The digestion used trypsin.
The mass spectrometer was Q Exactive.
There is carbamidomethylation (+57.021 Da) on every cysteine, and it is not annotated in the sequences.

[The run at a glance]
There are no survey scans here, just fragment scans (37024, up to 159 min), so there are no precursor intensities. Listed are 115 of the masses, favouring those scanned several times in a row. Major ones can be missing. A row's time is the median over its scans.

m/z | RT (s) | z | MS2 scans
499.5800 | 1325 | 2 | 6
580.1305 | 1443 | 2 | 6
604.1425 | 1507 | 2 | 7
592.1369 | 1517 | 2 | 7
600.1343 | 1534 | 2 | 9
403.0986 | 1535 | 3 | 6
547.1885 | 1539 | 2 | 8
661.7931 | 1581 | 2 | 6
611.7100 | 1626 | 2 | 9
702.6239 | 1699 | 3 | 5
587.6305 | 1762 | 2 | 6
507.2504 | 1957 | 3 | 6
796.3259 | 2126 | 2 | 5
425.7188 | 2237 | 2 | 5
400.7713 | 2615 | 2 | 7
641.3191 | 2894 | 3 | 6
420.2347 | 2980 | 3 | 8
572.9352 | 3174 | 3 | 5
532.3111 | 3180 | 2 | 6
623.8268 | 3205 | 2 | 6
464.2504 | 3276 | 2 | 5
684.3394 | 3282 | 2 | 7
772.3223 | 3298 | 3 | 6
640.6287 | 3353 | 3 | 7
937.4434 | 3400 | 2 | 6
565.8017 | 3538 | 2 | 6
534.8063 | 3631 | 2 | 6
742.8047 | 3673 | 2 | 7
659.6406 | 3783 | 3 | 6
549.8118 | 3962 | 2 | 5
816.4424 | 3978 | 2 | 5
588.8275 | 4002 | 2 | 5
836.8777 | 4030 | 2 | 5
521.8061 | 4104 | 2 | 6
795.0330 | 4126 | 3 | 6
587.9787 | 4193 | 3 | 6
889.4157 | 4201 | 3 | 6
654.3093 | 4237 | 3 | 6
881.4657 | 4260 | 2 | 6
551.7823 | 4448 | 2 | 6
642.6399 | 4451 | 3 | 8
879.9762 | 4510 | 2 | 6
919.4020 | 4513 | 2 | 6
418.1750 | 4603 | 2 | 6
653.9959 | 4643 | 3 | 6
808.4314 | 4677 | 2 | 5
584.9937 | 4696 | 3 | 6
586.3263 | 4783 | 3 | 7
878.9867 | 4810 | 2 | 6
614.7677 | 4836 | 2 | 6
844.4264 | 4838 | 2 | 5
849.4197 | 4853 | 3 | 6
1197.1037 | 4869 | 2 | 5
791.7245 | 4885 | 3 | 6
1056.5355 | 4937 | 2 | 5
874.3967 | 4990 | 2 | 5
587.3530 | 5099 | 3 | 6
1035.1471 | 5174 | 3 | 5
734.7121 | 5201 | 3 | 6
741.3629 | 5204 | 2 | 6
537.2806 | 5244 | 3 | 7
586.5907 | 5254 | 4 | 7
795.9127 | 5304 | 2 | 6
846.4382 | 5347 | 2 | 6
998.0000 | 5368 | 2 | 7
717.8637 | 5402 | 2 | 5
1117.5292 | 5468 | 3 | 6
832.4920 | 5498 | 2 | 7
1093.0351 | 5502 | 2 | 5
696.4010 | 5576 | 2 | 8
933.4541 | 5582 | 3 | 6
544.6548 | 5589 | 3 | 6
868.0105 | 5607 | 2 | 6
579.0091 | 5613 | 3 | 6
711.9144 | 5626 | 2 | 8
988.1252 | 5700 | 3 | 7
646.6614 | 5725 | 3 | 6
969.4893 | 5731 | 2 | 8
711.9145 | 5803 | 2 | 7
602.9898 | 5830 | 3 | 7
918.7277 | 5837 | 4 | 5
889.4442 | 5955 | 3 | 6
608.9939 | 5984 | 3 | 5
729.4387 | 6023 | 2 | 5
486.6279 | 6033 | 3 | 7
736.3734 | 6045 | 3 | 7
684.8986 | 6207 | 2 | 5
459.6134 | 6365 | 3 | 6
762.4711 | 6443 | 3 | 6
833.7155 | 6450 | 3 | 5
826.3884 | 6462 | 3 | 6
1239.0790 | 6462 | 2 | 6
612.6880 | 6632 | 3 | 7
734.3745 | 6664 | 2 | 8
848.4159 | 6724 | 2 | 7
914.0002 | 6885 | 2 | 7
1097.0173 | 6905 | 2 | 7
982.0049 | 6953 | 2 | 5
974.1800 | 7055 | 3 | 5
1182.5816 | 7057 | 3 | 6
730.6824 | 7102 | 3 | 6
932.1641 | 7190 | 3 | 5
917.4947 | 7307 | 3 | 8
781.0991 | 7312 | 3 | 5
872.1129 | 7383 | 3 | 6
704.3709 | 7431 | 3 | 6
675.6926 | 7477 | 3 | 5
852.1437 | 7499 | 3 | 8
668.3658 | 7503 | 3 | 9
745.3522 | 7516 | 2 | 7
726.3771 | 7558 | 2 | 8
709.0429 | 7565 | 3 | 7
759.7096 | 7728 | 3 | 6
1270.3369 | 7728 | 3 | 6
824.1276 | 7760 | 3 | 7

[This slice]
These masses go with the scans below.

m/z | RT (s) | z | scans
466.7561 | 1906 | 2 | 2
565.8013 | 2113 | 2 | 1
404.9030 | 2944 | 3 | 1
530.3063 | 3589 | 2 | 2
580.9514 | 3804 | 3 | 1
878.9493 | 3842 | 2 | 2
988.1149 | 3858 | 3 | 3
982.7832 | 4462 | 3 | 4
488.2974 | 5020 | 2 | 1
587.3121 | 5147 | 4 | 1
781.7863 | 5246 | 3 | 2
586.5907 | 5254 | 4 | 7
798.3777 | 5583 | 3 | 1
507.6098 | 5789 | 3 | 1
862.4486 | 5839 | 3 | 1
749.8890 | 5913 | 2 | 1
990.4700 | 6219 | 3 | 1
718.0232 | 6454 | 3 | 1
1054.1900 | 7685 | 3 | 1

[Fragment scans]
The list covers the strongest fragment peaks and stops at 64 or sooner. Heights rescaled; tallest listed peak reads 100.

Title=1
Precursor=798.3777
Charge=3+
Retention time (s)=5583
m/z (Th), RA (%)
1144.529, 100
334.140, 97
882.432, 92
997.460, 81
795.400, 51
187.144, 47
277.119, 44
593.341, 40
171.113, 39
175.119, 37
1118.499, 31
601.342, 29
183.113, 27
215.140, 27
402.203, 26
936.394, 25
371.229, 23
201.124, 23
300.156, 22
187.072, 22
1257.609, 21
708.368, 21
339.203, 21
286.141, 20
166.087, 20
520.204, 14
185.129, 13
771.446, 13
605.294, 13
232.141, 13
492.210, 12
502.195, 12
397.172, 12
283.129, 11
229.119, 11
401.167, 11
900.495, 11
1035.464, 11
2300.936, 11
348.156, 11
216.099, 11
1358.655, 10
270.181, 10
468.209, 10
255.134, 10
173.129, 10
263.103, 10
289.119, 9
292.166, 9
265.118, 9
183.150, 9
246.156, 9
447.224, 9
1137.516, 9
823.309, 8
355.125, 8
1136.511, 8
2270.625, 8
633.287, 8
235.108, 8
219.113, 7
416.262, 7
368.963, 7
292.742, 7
Interpreted peaks: y10 1144.529 | y8 882.432 | y9 997.460 | y7 795.400 | internal TI-CO 187.144 | y5 593.341 | y1 175.119 | b10-H2O 1118.499 | internal VT-H2O 183.113 | internal TI 215.140 | b8 936.394 | internal VT 201.124 | y11 1257.609 | y6 708.368 | internal GDL 286.141 | internal DL 229.119 | internal DGDL 401.167 | b9 1035.464 | y12 1358.655 | internal VT-CO 173.129 | internal FD 263.103 | b2 292.166 | y2 246.156 | b10 iso1 1137.516 | b7 823.309 | b10 1136.511 | internal SF 235.108 | internal FA 219.113
Best candidate: YKDEDGDLVTIFDSSDLSFAR [secure, 99%]

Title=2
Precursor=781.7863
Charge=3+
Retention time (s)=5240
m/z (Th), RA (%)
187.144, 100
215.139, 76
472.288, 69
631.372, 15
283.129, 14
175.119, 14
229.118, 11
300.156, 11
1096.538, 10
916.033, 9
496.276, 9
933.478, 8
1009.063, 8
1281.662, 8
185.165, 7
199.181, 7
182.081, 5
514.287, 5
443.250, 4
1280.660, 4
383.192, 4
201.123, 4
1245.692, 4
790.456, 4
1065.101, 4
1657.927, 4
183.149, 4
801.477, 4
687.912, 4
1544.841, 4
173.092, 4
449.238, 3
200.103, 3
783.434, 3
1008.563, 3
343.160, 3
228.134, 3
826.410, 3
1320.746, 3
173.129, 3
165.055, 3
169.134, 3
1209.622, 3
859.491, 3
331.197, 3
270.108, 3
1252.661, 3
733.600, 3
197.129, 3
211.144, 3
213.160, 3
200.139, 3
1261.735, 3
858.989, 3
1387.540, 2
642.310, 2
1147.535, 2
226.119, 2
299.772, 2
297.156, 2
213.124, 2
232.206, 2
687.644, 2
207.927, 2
Interpreted peaks: a2 187.144 | b2 215.139 | y4 472.288 | y11^2 631.372 | y1 175.119 | internal ID 229.118 | internal IDA 300.156 | b5-H2O 496.276 | b5 514.287 | b4 443.250 | internal ID-CO 201.123 | y19^2 1065.101 | internal IP-CO 183.149 | y14^2 801.477 | y12^2 687.912 | y7 783.434 | y18^2 1008.563 | internal LDN 343.160 | y4-NH3^2 228.134 | y15^2 iso1 859.491 | b2-H2O 197.129 | internal IP 211.144 | y11 1261.735 | y15^2 858.989
Best candidate: TLIDALDNIIPPKRPVDSPLR [secure, 99%]

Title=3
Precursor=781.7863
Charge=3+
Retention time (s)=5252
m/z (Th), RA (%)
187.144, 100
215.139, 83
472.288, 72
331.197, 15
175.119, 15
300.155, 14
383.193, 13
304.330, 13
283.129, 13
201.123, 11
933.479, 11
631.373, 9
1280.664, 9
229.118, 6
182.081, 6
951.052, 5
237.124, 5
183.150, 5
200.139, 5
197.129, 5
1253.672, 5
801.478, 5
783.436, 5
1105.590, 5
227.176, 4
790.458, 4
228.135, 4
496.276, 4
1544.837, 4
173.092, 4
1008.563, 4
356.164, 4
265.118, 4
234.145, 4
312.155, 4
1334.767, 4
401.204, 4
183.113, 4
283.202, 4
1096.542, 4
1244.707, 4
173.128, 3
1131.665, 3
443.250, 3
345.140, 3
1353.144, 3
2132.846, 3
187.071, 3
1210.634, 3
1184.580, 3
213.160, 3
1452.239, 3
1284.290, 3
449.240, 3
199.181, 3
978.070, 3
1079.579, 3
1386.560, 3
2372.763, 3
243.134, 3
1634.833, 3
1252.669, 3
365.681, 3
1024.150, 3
Same precursor as scan 2 and at about the same time. The peaks in common include scan 2's b2, b4, y1, y4, y7, y11^2, y14^2 and y18^2.
Interpreted peaks: a2 187.144 | b2 215.139 | y4 472.288 | y1 175.119 | internal IDA 300.155 | internal ID-CO 201.123 | y11^2 631.373 | internal ID 229.118 | y17^2 951.052 | b2-H2O 197.129 | y14^2 801.478 | y7 783.436 | internal LI 227.176 | y4-NH3^2 228.135 | b5-H2O 496.276 | y18^2 1008.563 | internal PVD 312.155 | y11-NH3 1244.707 | b4 443.250 | internal DA 187.071 | internal LI-CO 199.181
Best candidate: TLIDALDNIIPPKRPVDSPLR [probable, 90%]

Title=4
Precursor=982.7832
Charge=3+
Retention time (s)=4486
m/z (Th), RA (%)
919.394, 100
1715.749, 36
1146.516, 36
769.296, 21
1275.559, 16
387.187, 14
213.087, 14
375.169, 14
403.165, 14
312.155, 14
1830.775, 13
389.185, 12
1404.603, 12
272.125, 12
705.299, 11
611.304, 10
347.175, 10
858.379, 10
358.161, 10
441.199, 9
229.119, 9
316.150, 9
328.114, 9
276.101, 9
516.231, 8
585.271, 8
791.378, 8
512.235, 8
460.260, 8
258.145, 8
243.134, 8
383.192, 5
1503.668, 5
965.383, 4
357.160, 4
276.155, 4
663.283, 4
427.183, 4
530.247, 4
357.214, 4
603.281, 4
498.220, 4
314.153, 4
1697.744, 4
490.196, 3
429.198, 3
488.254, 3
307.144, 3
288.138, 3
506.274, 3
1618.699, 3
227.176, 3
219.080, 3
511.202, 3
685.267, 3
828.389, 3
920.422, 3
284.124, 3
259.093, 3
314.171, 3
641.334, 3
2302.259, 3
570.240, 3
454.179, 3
Interpreted peaks: y14 1715.749 | y9 1146.516 | y10 1275.559 | y3-H2O 387.187 | internal SMGV 375.169 | internal MGVD 403.165 | internal VDP 312.155 | y15 1830.775 | b4 389.185 | y11 1404.603 | internal GVD 272.125 | y14^2 858.379 | internal DLE 358.161 | internal PDVE 441.199 | internal TVD 316.150 | internal DPD 328.114 | internal SMG 276.101 | y4-H2O 516.231 | b6-H2O 585.271 | y6 791.378 | a5 460.260 | y2-H2O 258.145 | y12 1503.668 | y2 276.155 | y5 663.283 | internal VDPD 427.183 | b6 603.281 | b3-H2O 314.153 | y14-H2O 1697.744 | internal DLEA 429.198 | b5 488.254 | internal MGV 288.138 | y13 1618.699 | y7 920.422 | internal LEA 314.171 | internal PDVEE 570.240
Best candidate: LSMGVDLEATVDPDVEEPEEKEEEEK [secure, 99%]

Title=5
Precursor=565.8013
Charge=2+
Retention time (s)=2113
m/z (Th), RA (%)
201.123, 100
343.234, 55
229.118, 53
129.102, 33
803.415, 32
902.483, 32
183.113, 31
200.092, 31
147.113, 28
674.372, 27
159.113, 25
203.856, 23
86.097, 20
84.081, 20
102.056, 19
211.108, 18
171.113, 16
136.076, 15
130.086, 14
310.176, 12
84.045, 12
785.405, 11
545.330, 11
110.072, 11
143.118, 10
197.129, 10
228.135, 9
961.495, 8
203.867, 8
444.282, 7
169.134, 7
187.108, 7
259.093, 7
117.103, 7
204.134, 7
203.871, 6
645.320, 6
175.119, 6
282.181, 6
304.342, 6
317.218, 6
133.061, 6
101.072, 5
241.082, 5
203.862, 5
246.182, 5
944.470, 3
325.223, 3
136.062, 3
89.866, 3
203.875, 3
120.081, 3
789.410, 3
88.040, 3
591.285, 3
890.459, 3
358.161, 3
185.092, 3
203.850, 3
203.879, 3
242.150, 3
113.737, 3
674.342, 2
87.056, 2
Interpreted peaks: a2 201.123 | y3 343.234 | b2 229.118 | y1-H2O 129.102 | y7 803.415 | y8 902.483 | y1 147.113 | y6 674.372 | imm. K-NH3 84.081 | a1 102.056 | b2-H2O 211.108 | y1-NH3 130.086 | b3-H2O 310.176 | imm. E-H2O 84.045 | y7-H2O 785.405 | y5 545.330 | internal PV 197.129 | y4 444.282 | internal PV-CO 169.134 | internal EE 259.093 | internal EE-H2O 241.082 | y2 246.182 | y3-H2O 325.223 | internal VEE 358.161
Best candidate: EVVEETTPVK [secure, 99%]

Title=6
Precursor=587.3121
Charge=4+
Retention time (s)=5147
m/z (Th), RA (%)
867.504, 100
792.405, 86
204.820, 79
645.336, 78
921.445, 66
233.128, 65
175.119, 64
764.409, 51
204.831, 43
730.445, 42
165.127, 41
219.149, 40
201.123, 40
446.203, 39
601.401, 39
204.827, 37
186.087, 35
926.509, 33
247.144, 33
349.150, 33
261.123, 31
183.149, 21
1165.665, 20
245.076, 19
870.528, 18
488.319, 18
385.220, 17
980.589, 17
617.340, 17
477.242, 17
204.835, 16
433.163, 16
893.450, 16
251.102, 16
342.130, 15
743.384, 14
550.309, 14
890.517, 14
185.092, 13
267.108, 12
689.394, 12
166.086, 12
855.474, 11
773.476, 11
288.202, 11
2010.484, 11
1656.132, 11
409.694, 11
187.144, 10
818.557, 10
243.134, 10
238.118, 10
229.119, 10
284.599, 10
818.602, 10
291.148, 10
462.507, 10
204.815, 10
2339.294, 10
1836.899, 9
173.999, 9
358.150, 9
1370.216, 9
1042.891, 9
Interpreted peaks: y7 867.504 | b6 792.405 | b5 645.336 | b7 921.445 | b4-NH3^2 233.128 | y1 175.119 | a6 764.409 | y6 730.445 | a2 201.123 | internal PYGQ 446.203 | y5 601.401 | internal GQ 186.087 | internal YGQ 349.150 | internal PY 261.123 | y10 1165.665 | y4 488.319 | b3 385.220 | y8 980.589 | a5 617.340 | a7 893.450 | internal HE 267.108 | y2 288.202 | internal EL 243.134 | b2 229.119
Best candidate: DLRPYFEPYGQIHELTVLR [secure, 99%]

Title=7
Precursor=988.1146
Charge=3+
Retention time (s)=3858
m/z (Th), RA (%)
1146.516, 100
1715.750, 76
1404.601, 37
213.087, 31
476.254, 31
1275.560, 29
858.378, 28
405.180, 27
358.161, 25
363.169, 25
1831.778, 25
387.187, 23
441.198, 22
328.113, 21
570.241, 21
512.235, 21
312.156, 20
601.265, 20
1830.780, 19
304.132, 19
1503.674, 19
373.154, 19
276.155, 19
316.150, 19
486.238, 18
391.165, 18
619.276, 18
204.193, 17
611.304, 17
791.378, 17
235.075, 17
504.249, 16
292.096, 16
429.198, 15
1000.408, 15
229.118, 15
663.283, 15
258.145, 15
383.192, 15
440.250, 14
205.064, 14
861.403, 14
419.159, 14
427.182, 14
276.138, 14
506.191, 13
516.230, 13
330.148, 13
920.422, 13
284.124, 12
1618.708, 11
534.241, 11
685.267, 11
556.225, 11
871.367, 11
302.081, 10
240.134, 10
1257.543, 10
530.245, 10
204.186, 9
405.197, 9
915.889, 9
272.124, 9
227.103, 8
Compared with scan 4, this peptide measures about 15.99 Da heavier. The peaks in common include that scan's y9, y10, y11, y12, y13, y14, y14^2 and y15. Moved by the same mass: scan 4's b4 to 405.180, b5 to 504.249, b6 to 619.276.
Interpreted peaks: y9 1146.516 | y14 1715.750 | y11 1404.601 | internal DP 213.087 | a5 476.254 | y10 1275.560 | y14^2 858.378 | b4 405.180 | internal DLE 358.161 | y15 iso1 1831.778 | y3-H2O 387.187 | internal PDVE 441.198 | internal DPD 328.113 | internal PDVEE 570.241 | internal VDP 312.156 | b6-H2O 601.265 | y15 1830.780 | internal M(ox)GV 304.132 | y12 1503.674 | y2 276.155 | internal TVD 316.150 | b5-H2O 486.238 | internal SM(ox)GV 391.165 | b6 619.276 | y6 791.378 | internal SM(ox) 235.075 | b5 504.249 | internal SM(ox)G 292.096 | internal DLEA 429.198 | internal DL 229.118 | y5 663.283 | y2-H2O 258.145 | b5-CH4SO 440.250 | internal M(ox)G 205.064 | b8 861.403 | internal M(ox)GVD 419.159 | internal VDPD 427.182 | y4-H2O 516.230 | b3-H2O 330.148 | y7 920.422 | y13 1618.708 | y4 534.241 | y10-H2O 1257.543 | y3 405.197 | y15^2 915.889 | internal GVD 272.124 | internal EP 227.103
Best candidate: LSM(ox)GVDLEATVDPDVEEPEEKEEEEK [secure, 99%]

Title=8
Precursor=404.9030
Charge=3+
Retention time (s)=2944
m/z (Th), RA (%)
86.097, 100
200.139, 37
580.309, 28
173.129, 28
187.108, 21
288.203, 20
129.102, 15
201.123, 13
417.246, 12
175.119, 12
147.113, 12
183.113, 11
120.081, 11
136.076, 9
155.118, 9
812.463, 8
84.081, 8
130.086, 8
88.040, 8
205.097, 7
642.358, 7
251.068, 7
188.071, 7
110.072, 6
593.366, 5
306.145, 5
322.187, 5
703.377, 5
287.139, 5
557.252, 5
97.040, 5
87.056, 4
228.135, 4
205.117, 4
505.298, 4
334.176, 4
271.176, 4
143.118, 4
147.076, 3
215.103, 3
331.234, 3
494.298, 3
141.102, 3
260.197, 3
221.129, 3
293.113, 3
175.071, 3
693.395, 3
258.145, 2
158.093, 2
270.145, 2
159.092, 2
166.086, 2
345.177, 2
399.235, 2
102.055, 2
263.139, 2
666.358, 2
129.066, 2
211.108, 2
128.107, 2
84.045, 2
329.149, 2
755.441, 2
Interpreted peaks: imm. L/I 86.097 | a2 173.129 | y1-H2O 129.102 | b2 201.123 | y1 147.113 | b2-H2O 183.113 | y8 812.463 | imm. K-NH3 84.081 | y1-NH3 130.086 | y6 642.358 | imm. H 110.072 | y5 505.298 | y2 260.197 | internal SLG 258.145 | b3-H2O 270.145 | internal SSLG 345.177 | y7 755.441
Best candidate: LSSLGLHTSGLK [secure, 99%]

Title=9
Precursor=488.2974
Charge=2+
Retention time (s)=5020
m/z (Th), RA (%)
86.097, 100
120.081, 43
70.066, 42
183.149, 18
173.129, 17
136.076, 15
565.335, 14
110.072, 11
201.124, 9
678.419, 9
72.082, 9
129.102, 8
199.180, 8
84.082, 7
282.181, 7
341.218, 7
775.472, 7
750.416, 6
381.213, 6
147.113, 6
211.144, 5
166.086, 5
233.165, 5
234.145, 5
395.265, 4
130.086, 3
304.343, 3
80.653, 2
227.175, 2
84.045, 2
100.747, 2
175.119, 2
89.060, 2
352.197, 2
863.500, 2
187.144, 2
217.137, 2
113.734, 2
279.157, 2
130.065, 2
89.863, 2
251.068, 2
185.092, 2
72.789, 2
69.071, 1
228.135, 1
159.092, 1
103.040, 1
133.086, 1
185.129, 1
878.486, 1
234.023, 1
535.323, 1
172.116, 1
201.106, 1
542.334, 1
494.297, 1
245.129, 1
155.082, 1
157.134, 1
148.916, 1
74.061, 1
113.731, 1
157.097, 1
Interpreted peaks: imm. L/I 86.097 | imm. F 120.081 | imm. P 70.066 | internal PL-CO 183.149 | a2 173.129 | y5 565.335 | b2 201.124 | y6 678.419 | y1-H2O 129.102 | imm. K-NH3 84.082 | internal PLA 282.181 | y7 775.472 | y3 381.213 | y1 147.113 | internal PL 211.144 | y2 234.145 | internal PLAL 395.265 | y1-NH3 130.086 | internal SP 185.092 | internal LA 185.129 | internal PLALF 542.334 | y4 494.297 | internal LA-CO 157.134 | internal SP-CO 157.097
Best candidate: ISPLALFSK [secure, 99%]

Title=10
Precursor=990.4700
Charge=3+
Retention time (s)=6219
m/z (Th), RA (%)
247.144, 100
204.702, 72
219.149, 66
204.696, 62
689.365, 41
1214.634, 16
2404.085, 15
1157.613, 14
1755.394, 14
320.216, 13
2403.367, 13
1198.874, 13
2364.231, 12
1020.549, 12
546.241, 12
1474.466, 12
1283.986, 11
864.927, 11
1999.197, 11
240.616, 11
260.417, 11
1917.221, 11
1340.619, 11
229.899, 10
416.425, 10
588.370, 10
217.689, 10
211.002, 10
Interpreted peaks: b2 247.144 | a2 219.149 | y6 689.365 | y11 1214.634 | y10 1157.613 | y9 1020.549
Best candidate: FVVN(deam)DEDMFGEPNFIGHAIFPMNSLK [outside chance, 25%]; alternatively FVVNDEDMFGEPN(deam)FIGHAIFPMNSLK [outside chance, 20%]; alternatively FVVNDEDMFGEPNFIGHAIFPMNSLK at M+1 [outside chance, 15%]
The 1 Da shift has two readings: isotope or deamidation.

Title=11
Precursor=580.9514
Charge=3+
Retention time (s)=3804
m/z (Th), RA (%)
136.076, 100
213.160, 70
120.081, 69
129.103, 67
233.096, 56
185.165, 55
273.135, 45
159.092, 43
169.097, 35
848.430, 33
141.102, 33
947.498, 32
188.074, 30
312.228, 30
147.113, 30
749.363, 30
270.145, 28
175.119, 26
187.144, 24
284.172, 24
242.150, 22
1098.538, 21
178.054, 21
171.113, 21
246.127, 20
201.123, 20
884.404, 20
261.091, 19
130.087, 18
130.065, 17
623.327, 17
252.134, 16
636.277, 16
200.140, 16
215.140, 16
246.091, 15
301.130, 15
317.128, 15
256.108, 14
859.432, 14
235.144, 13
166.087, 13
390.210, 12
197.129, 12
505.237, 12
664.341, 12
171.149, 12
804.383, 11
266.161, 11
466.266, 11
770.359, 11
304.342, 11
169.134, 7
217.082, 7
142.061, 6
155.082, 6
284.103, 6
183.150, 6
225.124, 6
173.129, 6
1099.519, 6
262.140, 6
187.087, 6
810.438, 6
Interpreted peaks: y1-H2O 129.103 | a2 233.096 | imm. W 159.092 | y1 147.113 | y2 284.172 | y9 1098.538 | y7 884.404 | b2 261.091 | y1-NH3 130.087 | y2-H2O 266.161 | y6 770.359
Best candidate: MEPATLTLNDNAWHK [probable, 90%]

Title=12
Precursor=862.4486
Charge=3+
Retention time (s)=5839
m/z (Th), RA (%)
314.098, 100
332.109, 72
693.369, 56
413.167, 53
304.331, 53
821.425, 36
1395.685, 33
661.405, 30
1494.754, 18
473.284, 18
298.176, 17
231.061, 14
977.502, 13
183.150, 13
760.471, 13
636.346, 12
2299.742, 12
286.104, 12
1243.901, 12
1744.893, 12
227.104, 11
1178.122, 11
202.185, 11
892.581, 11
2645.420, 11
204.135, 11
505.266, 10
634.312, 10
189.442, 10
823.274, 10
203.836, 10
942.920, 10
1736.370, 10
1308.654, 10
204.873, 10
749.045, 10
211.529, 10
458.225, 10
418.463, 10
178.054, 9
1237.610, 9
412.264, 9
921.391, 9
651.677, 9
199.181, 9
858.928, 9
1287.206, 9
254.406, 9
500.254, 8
Interpreted peaks: b3-H2O 314.098 | b3 332.109 | y6 693.369 | b4-H2O 413.167 | y7 821.425 | y13 1395.685 | internal PSLIHL 661.405 | y14 1494.754 | y4 473.284 | internal TVP 298.176 | b2 231.061 | y5 636.346 | y16 1744.893 | y12 1308.654 | internal SELQ 458.225 | y11 1237.610
Best candidate: DDTVPSLIHLVSASSELQGYAVQR [probable, 90%]

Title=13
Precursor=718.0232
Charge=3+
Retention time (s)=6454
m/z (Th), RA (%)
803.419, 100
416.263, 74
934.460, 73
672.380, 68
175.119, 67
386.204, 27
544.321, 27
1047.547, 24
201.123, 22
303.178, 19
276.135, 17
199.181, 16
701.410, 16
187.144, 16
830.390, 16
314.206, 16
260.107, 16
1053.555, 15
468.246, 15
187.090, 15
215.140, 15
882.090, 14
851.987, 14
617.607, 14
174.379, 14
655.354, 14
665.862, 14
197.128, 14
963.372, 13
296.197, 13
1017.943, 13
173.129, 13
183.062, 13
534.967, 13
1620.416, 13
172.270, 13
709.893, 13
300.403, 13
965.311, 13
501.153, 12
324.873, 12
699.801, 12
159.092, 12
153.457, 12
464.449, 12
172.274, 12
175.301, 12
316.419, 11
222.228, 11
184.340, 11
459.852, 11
Interpreted peaks: y6 803.419 | y3 416.263 | y7 934.460 | y5 672.380 | y1 175.119 | b4 386.204 | y4 544.321 | y8 1047.547 | y2 303.178 | internal FQ 276.135 | b8 830.390 | internal MQ 260.107 | b5-NH3 468.246 | y5-NH3 655.354
Best candidate: TGLNVEESFQLMMQQIQR [secure, 98%]

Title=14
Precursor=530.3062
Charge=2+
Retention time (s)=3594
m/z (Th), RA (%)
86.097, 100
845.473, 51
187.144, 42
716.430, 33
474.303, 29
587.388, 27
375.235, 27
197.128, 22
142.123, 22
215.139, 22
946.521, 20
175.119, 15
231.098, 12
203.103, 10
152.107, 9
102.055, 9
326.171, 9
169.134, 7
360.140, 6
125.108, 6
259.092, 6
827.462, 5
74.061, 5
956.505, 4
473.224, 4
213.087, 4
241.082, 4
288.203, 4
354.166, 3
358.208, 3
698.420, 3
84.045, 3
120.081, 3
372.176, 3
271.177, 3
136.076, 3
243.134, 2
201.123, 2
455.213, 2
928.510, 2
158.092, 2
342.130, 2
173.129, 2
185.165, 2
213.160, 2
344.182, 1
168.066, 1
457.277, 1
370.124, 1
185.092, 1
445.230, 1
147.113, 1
Interpreted peaks: imm. L/I 86.097 | y7 845.473 | a2 187.144 | y6 716.430 | y4 474.303 | y5 587.388 | y3 375.235 | b2-H2O 197.128 | b2 215.139 | y8 946.521 | y1 175.119 | internal TE 231.098 | internal TE-CO 203.103 | imm. E 102.055 | b3-H2O 326.171 | internal TEE 360.140 | internal EE 259.092 | y7-H2O 827.462 | imm. T 74.061 | b4 473.224 | internal TE-H2O 213.087 | internal EE-H2O 241.082 | y2 288.203 | internal EEL-H2O 354.166 | y3-NH3 358.208 | y6-H2O 698.420 | imm. E-H2O 84.045 | internal EEL 372.176 | y2-NH3 271.177 | internal EL 243.134 | internal SI 201.123 | b4-H2O 455.213 | y8-H2O 928.510 | y1-NH3 158.092 | internal TEE-H2O 342.130 | internal SI-CO 173.129 | internal LV-CO 185.165 | internal LV 213.160 | b3 344.182 | y4-NH3 457.277 | a4 445.230
Best candidate: LTEELVSIR [secure, 99%]

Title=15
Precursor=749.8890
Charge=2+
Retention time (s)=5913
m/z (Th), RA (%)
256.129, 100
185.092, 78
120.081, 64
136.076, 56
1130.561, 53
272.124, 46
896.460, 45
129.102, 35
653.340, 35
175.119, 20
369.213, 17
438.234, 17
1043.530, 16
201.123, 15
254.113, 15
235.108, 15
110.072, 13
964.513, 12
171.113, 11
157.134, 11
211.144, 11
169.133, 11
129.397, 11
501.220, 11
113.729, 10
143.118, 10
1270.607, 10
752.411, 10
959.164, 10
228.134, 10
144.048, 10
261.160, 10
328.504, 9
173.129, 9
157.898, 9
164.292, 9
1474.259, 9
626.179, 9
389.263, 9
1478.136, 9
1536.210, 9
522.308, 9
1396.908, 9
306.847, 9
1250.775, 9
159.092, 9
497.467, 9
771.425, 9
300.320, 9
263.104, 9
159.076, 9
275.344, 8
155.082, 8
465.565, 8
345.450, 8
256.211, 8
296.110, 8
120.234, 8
Interpreted peaks: b3 256.129 | b2 185.092 | imm. F 120.081 | imm. Y 136.076 | y10 1130.561 | y8 896.460 | y5 653.340 | y1 175.119 | b4 369.213 | b5-H2O 438.234 | y9 1043.530 | internal LS 201.123 | internal SF 235.108 | y6 752.411 | a3 228.134 | internal LS-CO 173.129
Best candidate: (ac)-AAALSFGSVPAFYR [secure, 99%]

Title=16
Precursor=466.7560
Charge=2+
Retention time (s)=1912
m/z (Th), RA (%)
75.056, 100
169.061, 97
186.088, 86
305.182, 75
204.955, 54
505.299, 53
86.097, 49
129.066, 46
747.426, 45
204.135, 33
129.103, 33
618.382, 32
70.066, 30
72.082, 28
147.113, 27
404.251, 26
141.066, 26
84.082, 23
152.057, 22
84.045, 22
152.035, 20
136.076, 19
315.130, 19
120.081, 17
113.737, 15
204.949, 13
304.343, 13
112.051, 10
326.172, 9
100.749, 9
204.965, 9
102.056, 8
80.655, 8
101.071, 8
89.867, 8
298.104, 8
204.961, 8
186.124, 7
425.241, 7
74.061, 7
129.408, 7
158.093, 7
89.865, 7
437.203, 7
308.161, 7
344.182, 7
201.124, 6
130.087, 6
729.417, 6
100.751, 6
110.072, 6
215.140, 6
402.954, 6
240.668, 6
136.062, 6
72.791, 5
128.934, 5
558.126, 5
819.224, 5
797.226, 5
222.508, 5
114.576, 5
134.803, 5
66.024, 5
Interpreted peaks: b2-NH3 169.061 | b2 186.088 | y3 305.182 | y5 505.299 | imm. L/I 86.097 | y7 747.426 | y2 204.135 | y1-H2O 129.103 | y6 618.382 | imm. V 72.082 | y1 147.113 | y4 404.251 | imm. K-NH3 84.082 | imm. E-H2O 84.045 | b3 315.130 | internal ELT-H2O 326.172 | imm. E 102.056 | imm. Q 101.071 | b3-NH3 298.104 | y2-H2O 186.124 | imm. T 74.061 | a2 158.093 | internal ELT 344.182 | internal TV 201.124 | y1-NH3 130.087 | y7-H2O 729.417 | internal LT 215.140
Best candidate: GQELTVTGK [secure, 99%]

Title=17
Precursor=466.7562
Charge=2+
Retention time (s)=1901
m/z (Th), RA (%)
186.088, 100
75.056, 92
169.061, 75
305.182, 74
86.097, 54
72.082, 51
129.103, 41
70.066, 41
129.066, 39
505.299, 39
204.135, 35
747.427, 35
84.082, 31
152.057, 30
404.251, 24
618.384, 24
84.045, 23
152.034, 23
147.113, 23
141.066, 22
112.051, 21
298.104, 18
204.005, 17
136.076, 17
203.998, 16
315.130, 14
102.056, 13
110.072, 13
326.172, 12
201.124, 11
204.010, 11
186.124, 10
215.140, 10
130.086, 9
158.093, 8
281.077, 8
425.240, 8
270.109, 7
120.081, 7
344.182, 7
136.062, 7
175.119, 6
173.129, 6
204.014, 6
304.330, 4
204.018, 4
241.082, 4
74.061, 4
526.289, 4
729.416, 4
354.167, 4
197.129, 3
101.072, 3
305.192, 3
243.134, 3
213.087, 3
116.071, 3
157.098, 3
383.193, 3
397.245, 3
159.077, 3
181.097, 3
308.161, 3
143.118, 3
The same precursor as scan 16 and at about the same time. Recurring here: that scan's b3, y1, y2, y3, y4, y5, y6 and y7.
Interpreted peaks: b2 186.088 | b2-NH3 169.061 | y3 305.182 | imm. L/I 86.097 | imm. V 72.082 | y1-H2O 129.103 | y5 505.299 | y2 204.135 | y7 747.427 | imm. K-NH3 84.082 | y4 404.251 | y6 618.384 | imm. E-H2O 84.045 | y1 147.113 | internal TG-H2O 141.066 | b3-NH3 298.104 | b3 315.130 | imm. E 102.056 | internal ELT-H2O 326.172 | internal TV 201.124 | y2-H2O 186.124 | internal LT 215.140 | y1-NH3 130.086 | a2 158.093 | internal ELT 344.182 | internal TV-CO 173.129 | imm. T 74.061 | y7-H2O 729.416 | internal LT-H2O 197.129 | imm. Q 101.072 | internal EL 243.134 | internal TG 159.077
Best candidate: GQELTVTGK [secure, 99%]

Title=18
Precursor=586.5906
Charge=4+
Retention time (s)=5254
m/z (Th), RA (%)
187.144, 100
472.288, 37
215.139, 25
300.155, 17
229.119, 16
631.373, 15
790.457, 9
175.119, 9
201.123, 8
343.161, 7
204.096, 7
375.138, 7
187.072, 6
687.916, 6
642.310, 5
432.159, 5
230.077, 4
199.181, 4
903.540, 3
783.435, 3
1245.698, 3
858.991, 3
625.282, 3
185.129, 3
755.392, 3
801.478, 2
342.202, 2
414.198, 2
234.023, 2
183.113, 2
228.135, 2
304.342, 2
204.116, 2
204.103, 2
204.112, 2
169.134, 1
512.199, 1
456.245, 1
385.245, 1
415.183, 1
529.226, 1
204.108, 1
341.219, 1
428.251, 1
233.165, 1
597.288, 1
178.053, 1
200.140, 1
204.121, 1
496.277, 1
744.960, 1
The same neutral mass as scan 2, at another charge and at about the same time. Recurring here: that scan's b2, y1, y4, y7, y11^2, y12^2, y14^2 and y15^2.
Interpreted peaks: a2 187.144 | y4 472.288 | b2 215.139 | internal IDA 300.155 | internal ID 229.119 | y11^2 631.373 | y1 175.119 | internal ID-CO 201.123 | internal LDN 343.161 | internal DA 187.072 | y12^2 687.916 | internal DN 230.077 | y7 783.435 | y15^2 858.991 | internal AL 185.129 | y14^2 801.478 | internal LID 342.202 | internal ALDN 414.198 | y4-NH3^2 228.135 | internal LDNI 456.245 | internal DALD 415.183 | internal NII 341.219 | b5-H2O 496.277
Best candidate: TLIDALDNIIPPKRPVDSPLR [probable, 90%]

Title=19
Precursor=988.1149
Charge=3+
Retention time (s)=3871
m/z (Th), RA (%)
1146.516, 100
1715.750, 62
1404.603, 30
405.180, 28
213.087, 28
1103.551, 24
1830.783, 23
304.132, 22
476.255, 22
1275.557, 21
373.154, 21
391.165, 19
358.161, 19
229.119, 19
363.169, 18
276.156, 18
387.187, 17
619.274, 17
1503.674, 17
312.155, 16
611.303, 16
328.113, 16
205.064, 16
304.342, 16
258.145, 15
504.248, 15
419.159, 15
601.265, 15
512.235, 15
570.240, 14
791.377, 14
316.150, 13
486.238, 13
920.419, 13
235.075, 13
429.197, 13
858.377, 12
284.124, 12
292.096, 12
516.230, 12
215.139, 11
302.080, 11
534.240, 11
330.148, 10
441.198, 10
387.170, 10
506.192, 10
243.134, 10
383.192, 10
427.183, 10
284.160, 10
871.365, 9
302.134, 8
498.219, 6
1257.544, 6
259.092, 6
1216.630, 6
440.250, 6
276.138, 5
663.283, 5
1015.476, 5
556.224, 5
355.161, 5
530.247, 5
Same precursor as scan 7 and at about the same time. The peaks in common include that scan's y7, y9, y10, y11, y12, y14, y14^2 and y15.
Interpreted peaks: y9 1146.516 | y14 1715.750 | y11 1404.603 | b4 405.180 | internal DP 213.087 | y15 1830.783 | internal M(ox)GV 304.132 | a5 476.255 | y10 1275.557 | internal SM(ox)GV 391.165 | internal DLE 358.161 | internal DL 229.119 | y2 276.156 | y3-H2O 387.187 | b6 619.274 | y12 1503.674 | internal VDP 312.155 | internal DPD 328.113 | internal M(ox)G 205.064 | y2-H2O 258.145 | b5 504.248 | internal M(ox)GVD 419.159 | b6-H2O 601.265 | internal PDVEE 570.240 | y6 791.377 | internal TVD 316.150 | b5-H2O 486.238 | y7 920.419 | internal SM(ox) 235.075 | internal DLEA 429.197 | y14^2 858.377 | internal EAT-H2O 284.124 | internal SM(ox)G 292.096 | y4-H2O 516.230 | internal LE-CO 215.139 | y4 534.240 | b3-H2O 330.148 | internal PDVE 441.198 | b4-H2O 387.170 | internal LE 243.134 | internal VDPD 427.183 | b3-CH4SO 284.160 | internal EAT 302.134 | y10-H2O 1257.544 | internal EE 259.092 | b5-CH4SO 440.250 | y5 663.283 | b10-H2O 1015.476
Best candidate: LSM(ox)GVDLEATVDPDVEEPEEKEEEEK [secure, 99%]

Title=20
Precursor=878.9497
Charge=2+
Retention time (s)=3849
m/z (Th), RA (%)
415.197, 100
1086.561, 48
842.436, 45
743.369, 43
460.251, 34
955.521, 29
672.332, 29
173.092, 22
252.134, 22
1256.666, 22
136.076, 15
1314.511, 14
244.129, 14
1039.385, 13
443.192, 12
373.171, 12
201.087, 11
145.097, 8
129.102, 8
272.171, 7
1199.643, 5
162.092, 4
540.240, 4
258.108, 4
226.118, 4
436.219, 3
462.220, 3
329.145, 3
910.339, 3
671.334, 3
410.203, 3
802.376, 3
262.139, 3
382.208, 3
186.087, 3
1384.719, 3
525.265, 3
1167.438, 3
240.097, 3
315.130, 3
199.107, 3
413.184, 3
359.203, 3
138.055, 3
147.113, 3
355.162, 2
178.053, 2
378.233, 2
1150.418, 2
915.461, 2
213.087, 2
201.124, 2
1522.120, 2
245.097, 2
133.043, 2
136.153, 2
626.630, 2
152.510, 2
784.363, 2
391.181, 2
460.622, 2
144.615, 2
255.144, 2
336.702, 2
Interpreted peaks: y10 1086.561 | y8 842.436 | y7 743.369 | y4 460.251 | y9 955.521 | y6 672.332 | b2 173.092 | y12 1256.666 | b3 244.129 | b4 373.171 | internal AE 201.087 | a2 145.097 | y2 272.171 | y11 1199.643 | b6-H2O 540.240 | internal EQ 258.108 | b3-H2O 226.118 | internal AEQ 329.145 | b7 671.334 | b8 802.376 | internal QG 186.087 | y13 1384.719 | internal EQ-H2O 240.097 | internal EQG 315.130 | y3 359.203 | b4-H2O 355.162 | b9 915.461 | internal PD 213.087 | b8-H2O 784.363 | y2-NH3 255.144
Best candidate: TAAEQGIMIVAPDTSPR [secure, 99%]

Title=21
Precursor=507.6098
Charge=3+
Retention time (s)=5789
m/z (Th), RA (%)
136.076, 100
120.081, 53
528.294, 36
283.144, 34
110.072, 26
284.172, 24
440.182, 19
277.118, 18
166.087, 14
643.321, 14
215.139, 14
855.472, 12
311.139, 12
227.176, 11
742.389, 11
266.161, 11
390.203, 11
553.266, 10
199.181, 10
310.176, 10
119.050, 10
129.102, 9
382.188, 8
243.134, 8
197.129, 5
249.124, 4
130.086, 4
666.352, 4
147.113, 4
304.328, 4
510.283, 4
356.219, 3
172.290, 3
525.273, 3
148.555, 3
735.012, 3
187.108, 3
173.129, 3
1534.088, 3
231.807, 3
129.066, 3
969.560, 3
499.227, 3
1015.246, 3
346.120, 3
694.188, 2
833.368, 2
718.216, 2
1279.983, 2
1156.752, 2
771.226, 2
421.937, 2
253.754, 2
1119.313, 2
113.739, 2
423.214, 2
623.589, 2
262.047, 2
Interpreted peaks: imm. Y 136.076 | imm. F 120.081 | y4 528.294 | a2 283.144 | imm. H 110.072 | y2 284.172 | b3 440.182 | internal FE 277.118 | y5 643.321 | internal EI-CO 215.139 | y7 855.472 | b2 311.139 | internal II 227.176 | y6 742.389 | y2-H2O 266.161 | internal FEI 390.203 | b4 553.266 | internal II-CO 199.181 | y1-H2O 129.102 | internal PFH 382.188 | internal EI 243.134 | internal FE-CO 249.124 | y1-NH3 130.086 | b5 666.352 | y1 147.113 | y4-H2O 510.283 | internal EII 356.219 | a4 525.273
Best candidate: YFEIILVDPFHK [secure, 99%]

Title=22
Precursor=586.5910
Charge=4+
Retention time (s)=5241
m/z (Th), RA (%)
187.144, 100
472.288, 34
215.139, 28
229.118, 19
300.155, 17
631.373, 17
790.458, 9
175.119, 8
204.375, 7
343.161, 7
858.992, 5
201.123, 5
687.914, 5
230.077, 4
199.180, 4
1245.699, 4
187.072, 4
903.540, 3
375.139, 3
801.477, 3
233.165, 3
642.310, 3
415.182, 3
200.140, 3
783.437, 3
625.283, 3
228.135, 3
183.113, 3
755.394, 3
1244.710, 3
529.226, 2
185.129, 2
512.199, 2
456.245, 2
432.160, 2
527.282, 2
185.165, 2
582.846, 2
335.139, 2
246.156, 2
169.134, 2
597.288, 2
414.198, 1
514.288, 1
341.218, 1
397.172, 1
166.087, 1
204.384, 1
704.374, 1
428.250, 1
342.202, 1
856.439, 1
Same precursor as scan 18 and at about the same time. Recurring here: that scan's b2, y1, y4, y7, y11^2, y12^2, y14^2 and y15^2.
Interpreted peaks: a2 187.144 | y4 472.288 | b2 215.139 | internal ID 229.118 | internal IDA 300.155 | y11^2 631.373 | y1 175.119 | internal LDN 343.161 | y15^2 858.992 | internal ID-CO 201.123 | y12^2 687.914 | internal DN 230.077 | internal DA 187.072 | y14^2 801.477 | internal DALD 415.182 | y7 783.437 | y4-NH3^2 228.135 | y11-NH3 1244.710 | internal AL 185.129 | internal LDNI 456.245 | y10^2 582.846 | internal ALDN 414.198 | b5 514.288 | internal NII 341.218 | internal LID 342.202 | b8 856.439
Best candidate: TLIDALDNIIPPKRPVDSPLR [secure, 99%]

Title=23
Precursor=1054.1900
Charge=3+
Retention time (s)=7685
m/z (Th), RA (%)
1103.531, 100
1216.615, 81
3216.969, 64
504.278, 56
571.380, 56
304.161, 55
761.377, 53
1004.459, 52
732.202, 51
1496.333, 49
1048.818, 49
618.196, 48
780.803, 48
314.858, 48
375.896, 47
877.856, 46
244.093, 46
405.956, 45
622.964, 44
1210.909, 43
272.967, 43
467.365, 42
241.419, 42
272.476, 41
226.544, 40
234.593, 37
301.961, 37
Interpreted peaks: y10 1103.531 | y11 1216.615 | y4 504.278 | y2 304.161 | y7 761.377 | y9 1004.459
Best candidate: SSQGLVVLQEWWGMNEVIVNEAADISER at M+1 [uncertain, 60%]

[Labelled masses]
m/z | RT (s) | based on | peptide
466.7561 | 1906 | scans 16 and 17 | GQELTVTGK
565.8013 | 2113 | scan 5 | EVVEETTPVK
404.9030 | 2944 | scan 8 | LSSLGLHTSGLK
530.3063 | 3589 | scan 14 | LTEELVSIR
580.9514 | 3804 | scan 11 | MEPATLTLNDNAWHK
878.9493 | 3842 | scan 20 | TAAEQGIMIVAPDTSPR
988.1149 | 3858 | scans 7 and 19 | LSM(ox)GVDLEATVDPDVEEPEEKEEEEK
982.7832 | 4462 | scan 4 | LSMGVDLEATVDPDVEEPEEKEEEEK
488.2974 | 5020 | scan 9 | ISPLALFSK
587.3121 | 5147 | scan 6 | DLRPYFEPYGQIHELTVLR
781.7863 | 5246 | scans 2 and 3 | TLIDALDNIIPPKRPVDSPLR
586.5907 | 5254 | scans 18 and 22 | TLIDALDNIIPPKRPVDSPLR
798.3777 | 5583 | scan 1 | YKDEDGDLVTIFDSSDLSFAR
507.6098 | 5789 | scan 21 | YFEIILVDPFHK
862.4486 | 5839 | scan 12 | DDTVPSLIHLVSASSELQGYAVQR
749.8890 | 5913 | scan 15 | (ac)-AAALSFGSVPAFYR
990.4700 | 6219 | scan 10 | FVVN(deam)DEDMFGEPNFIGHAIFPMNSLK (only a guess)
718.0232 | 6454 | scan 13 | TGLNVEESFQLMMQQIQR
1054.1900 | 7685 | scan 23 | SSQGLVVLQEWWGMNEVIVNEAADISER at M+1 (uncertain)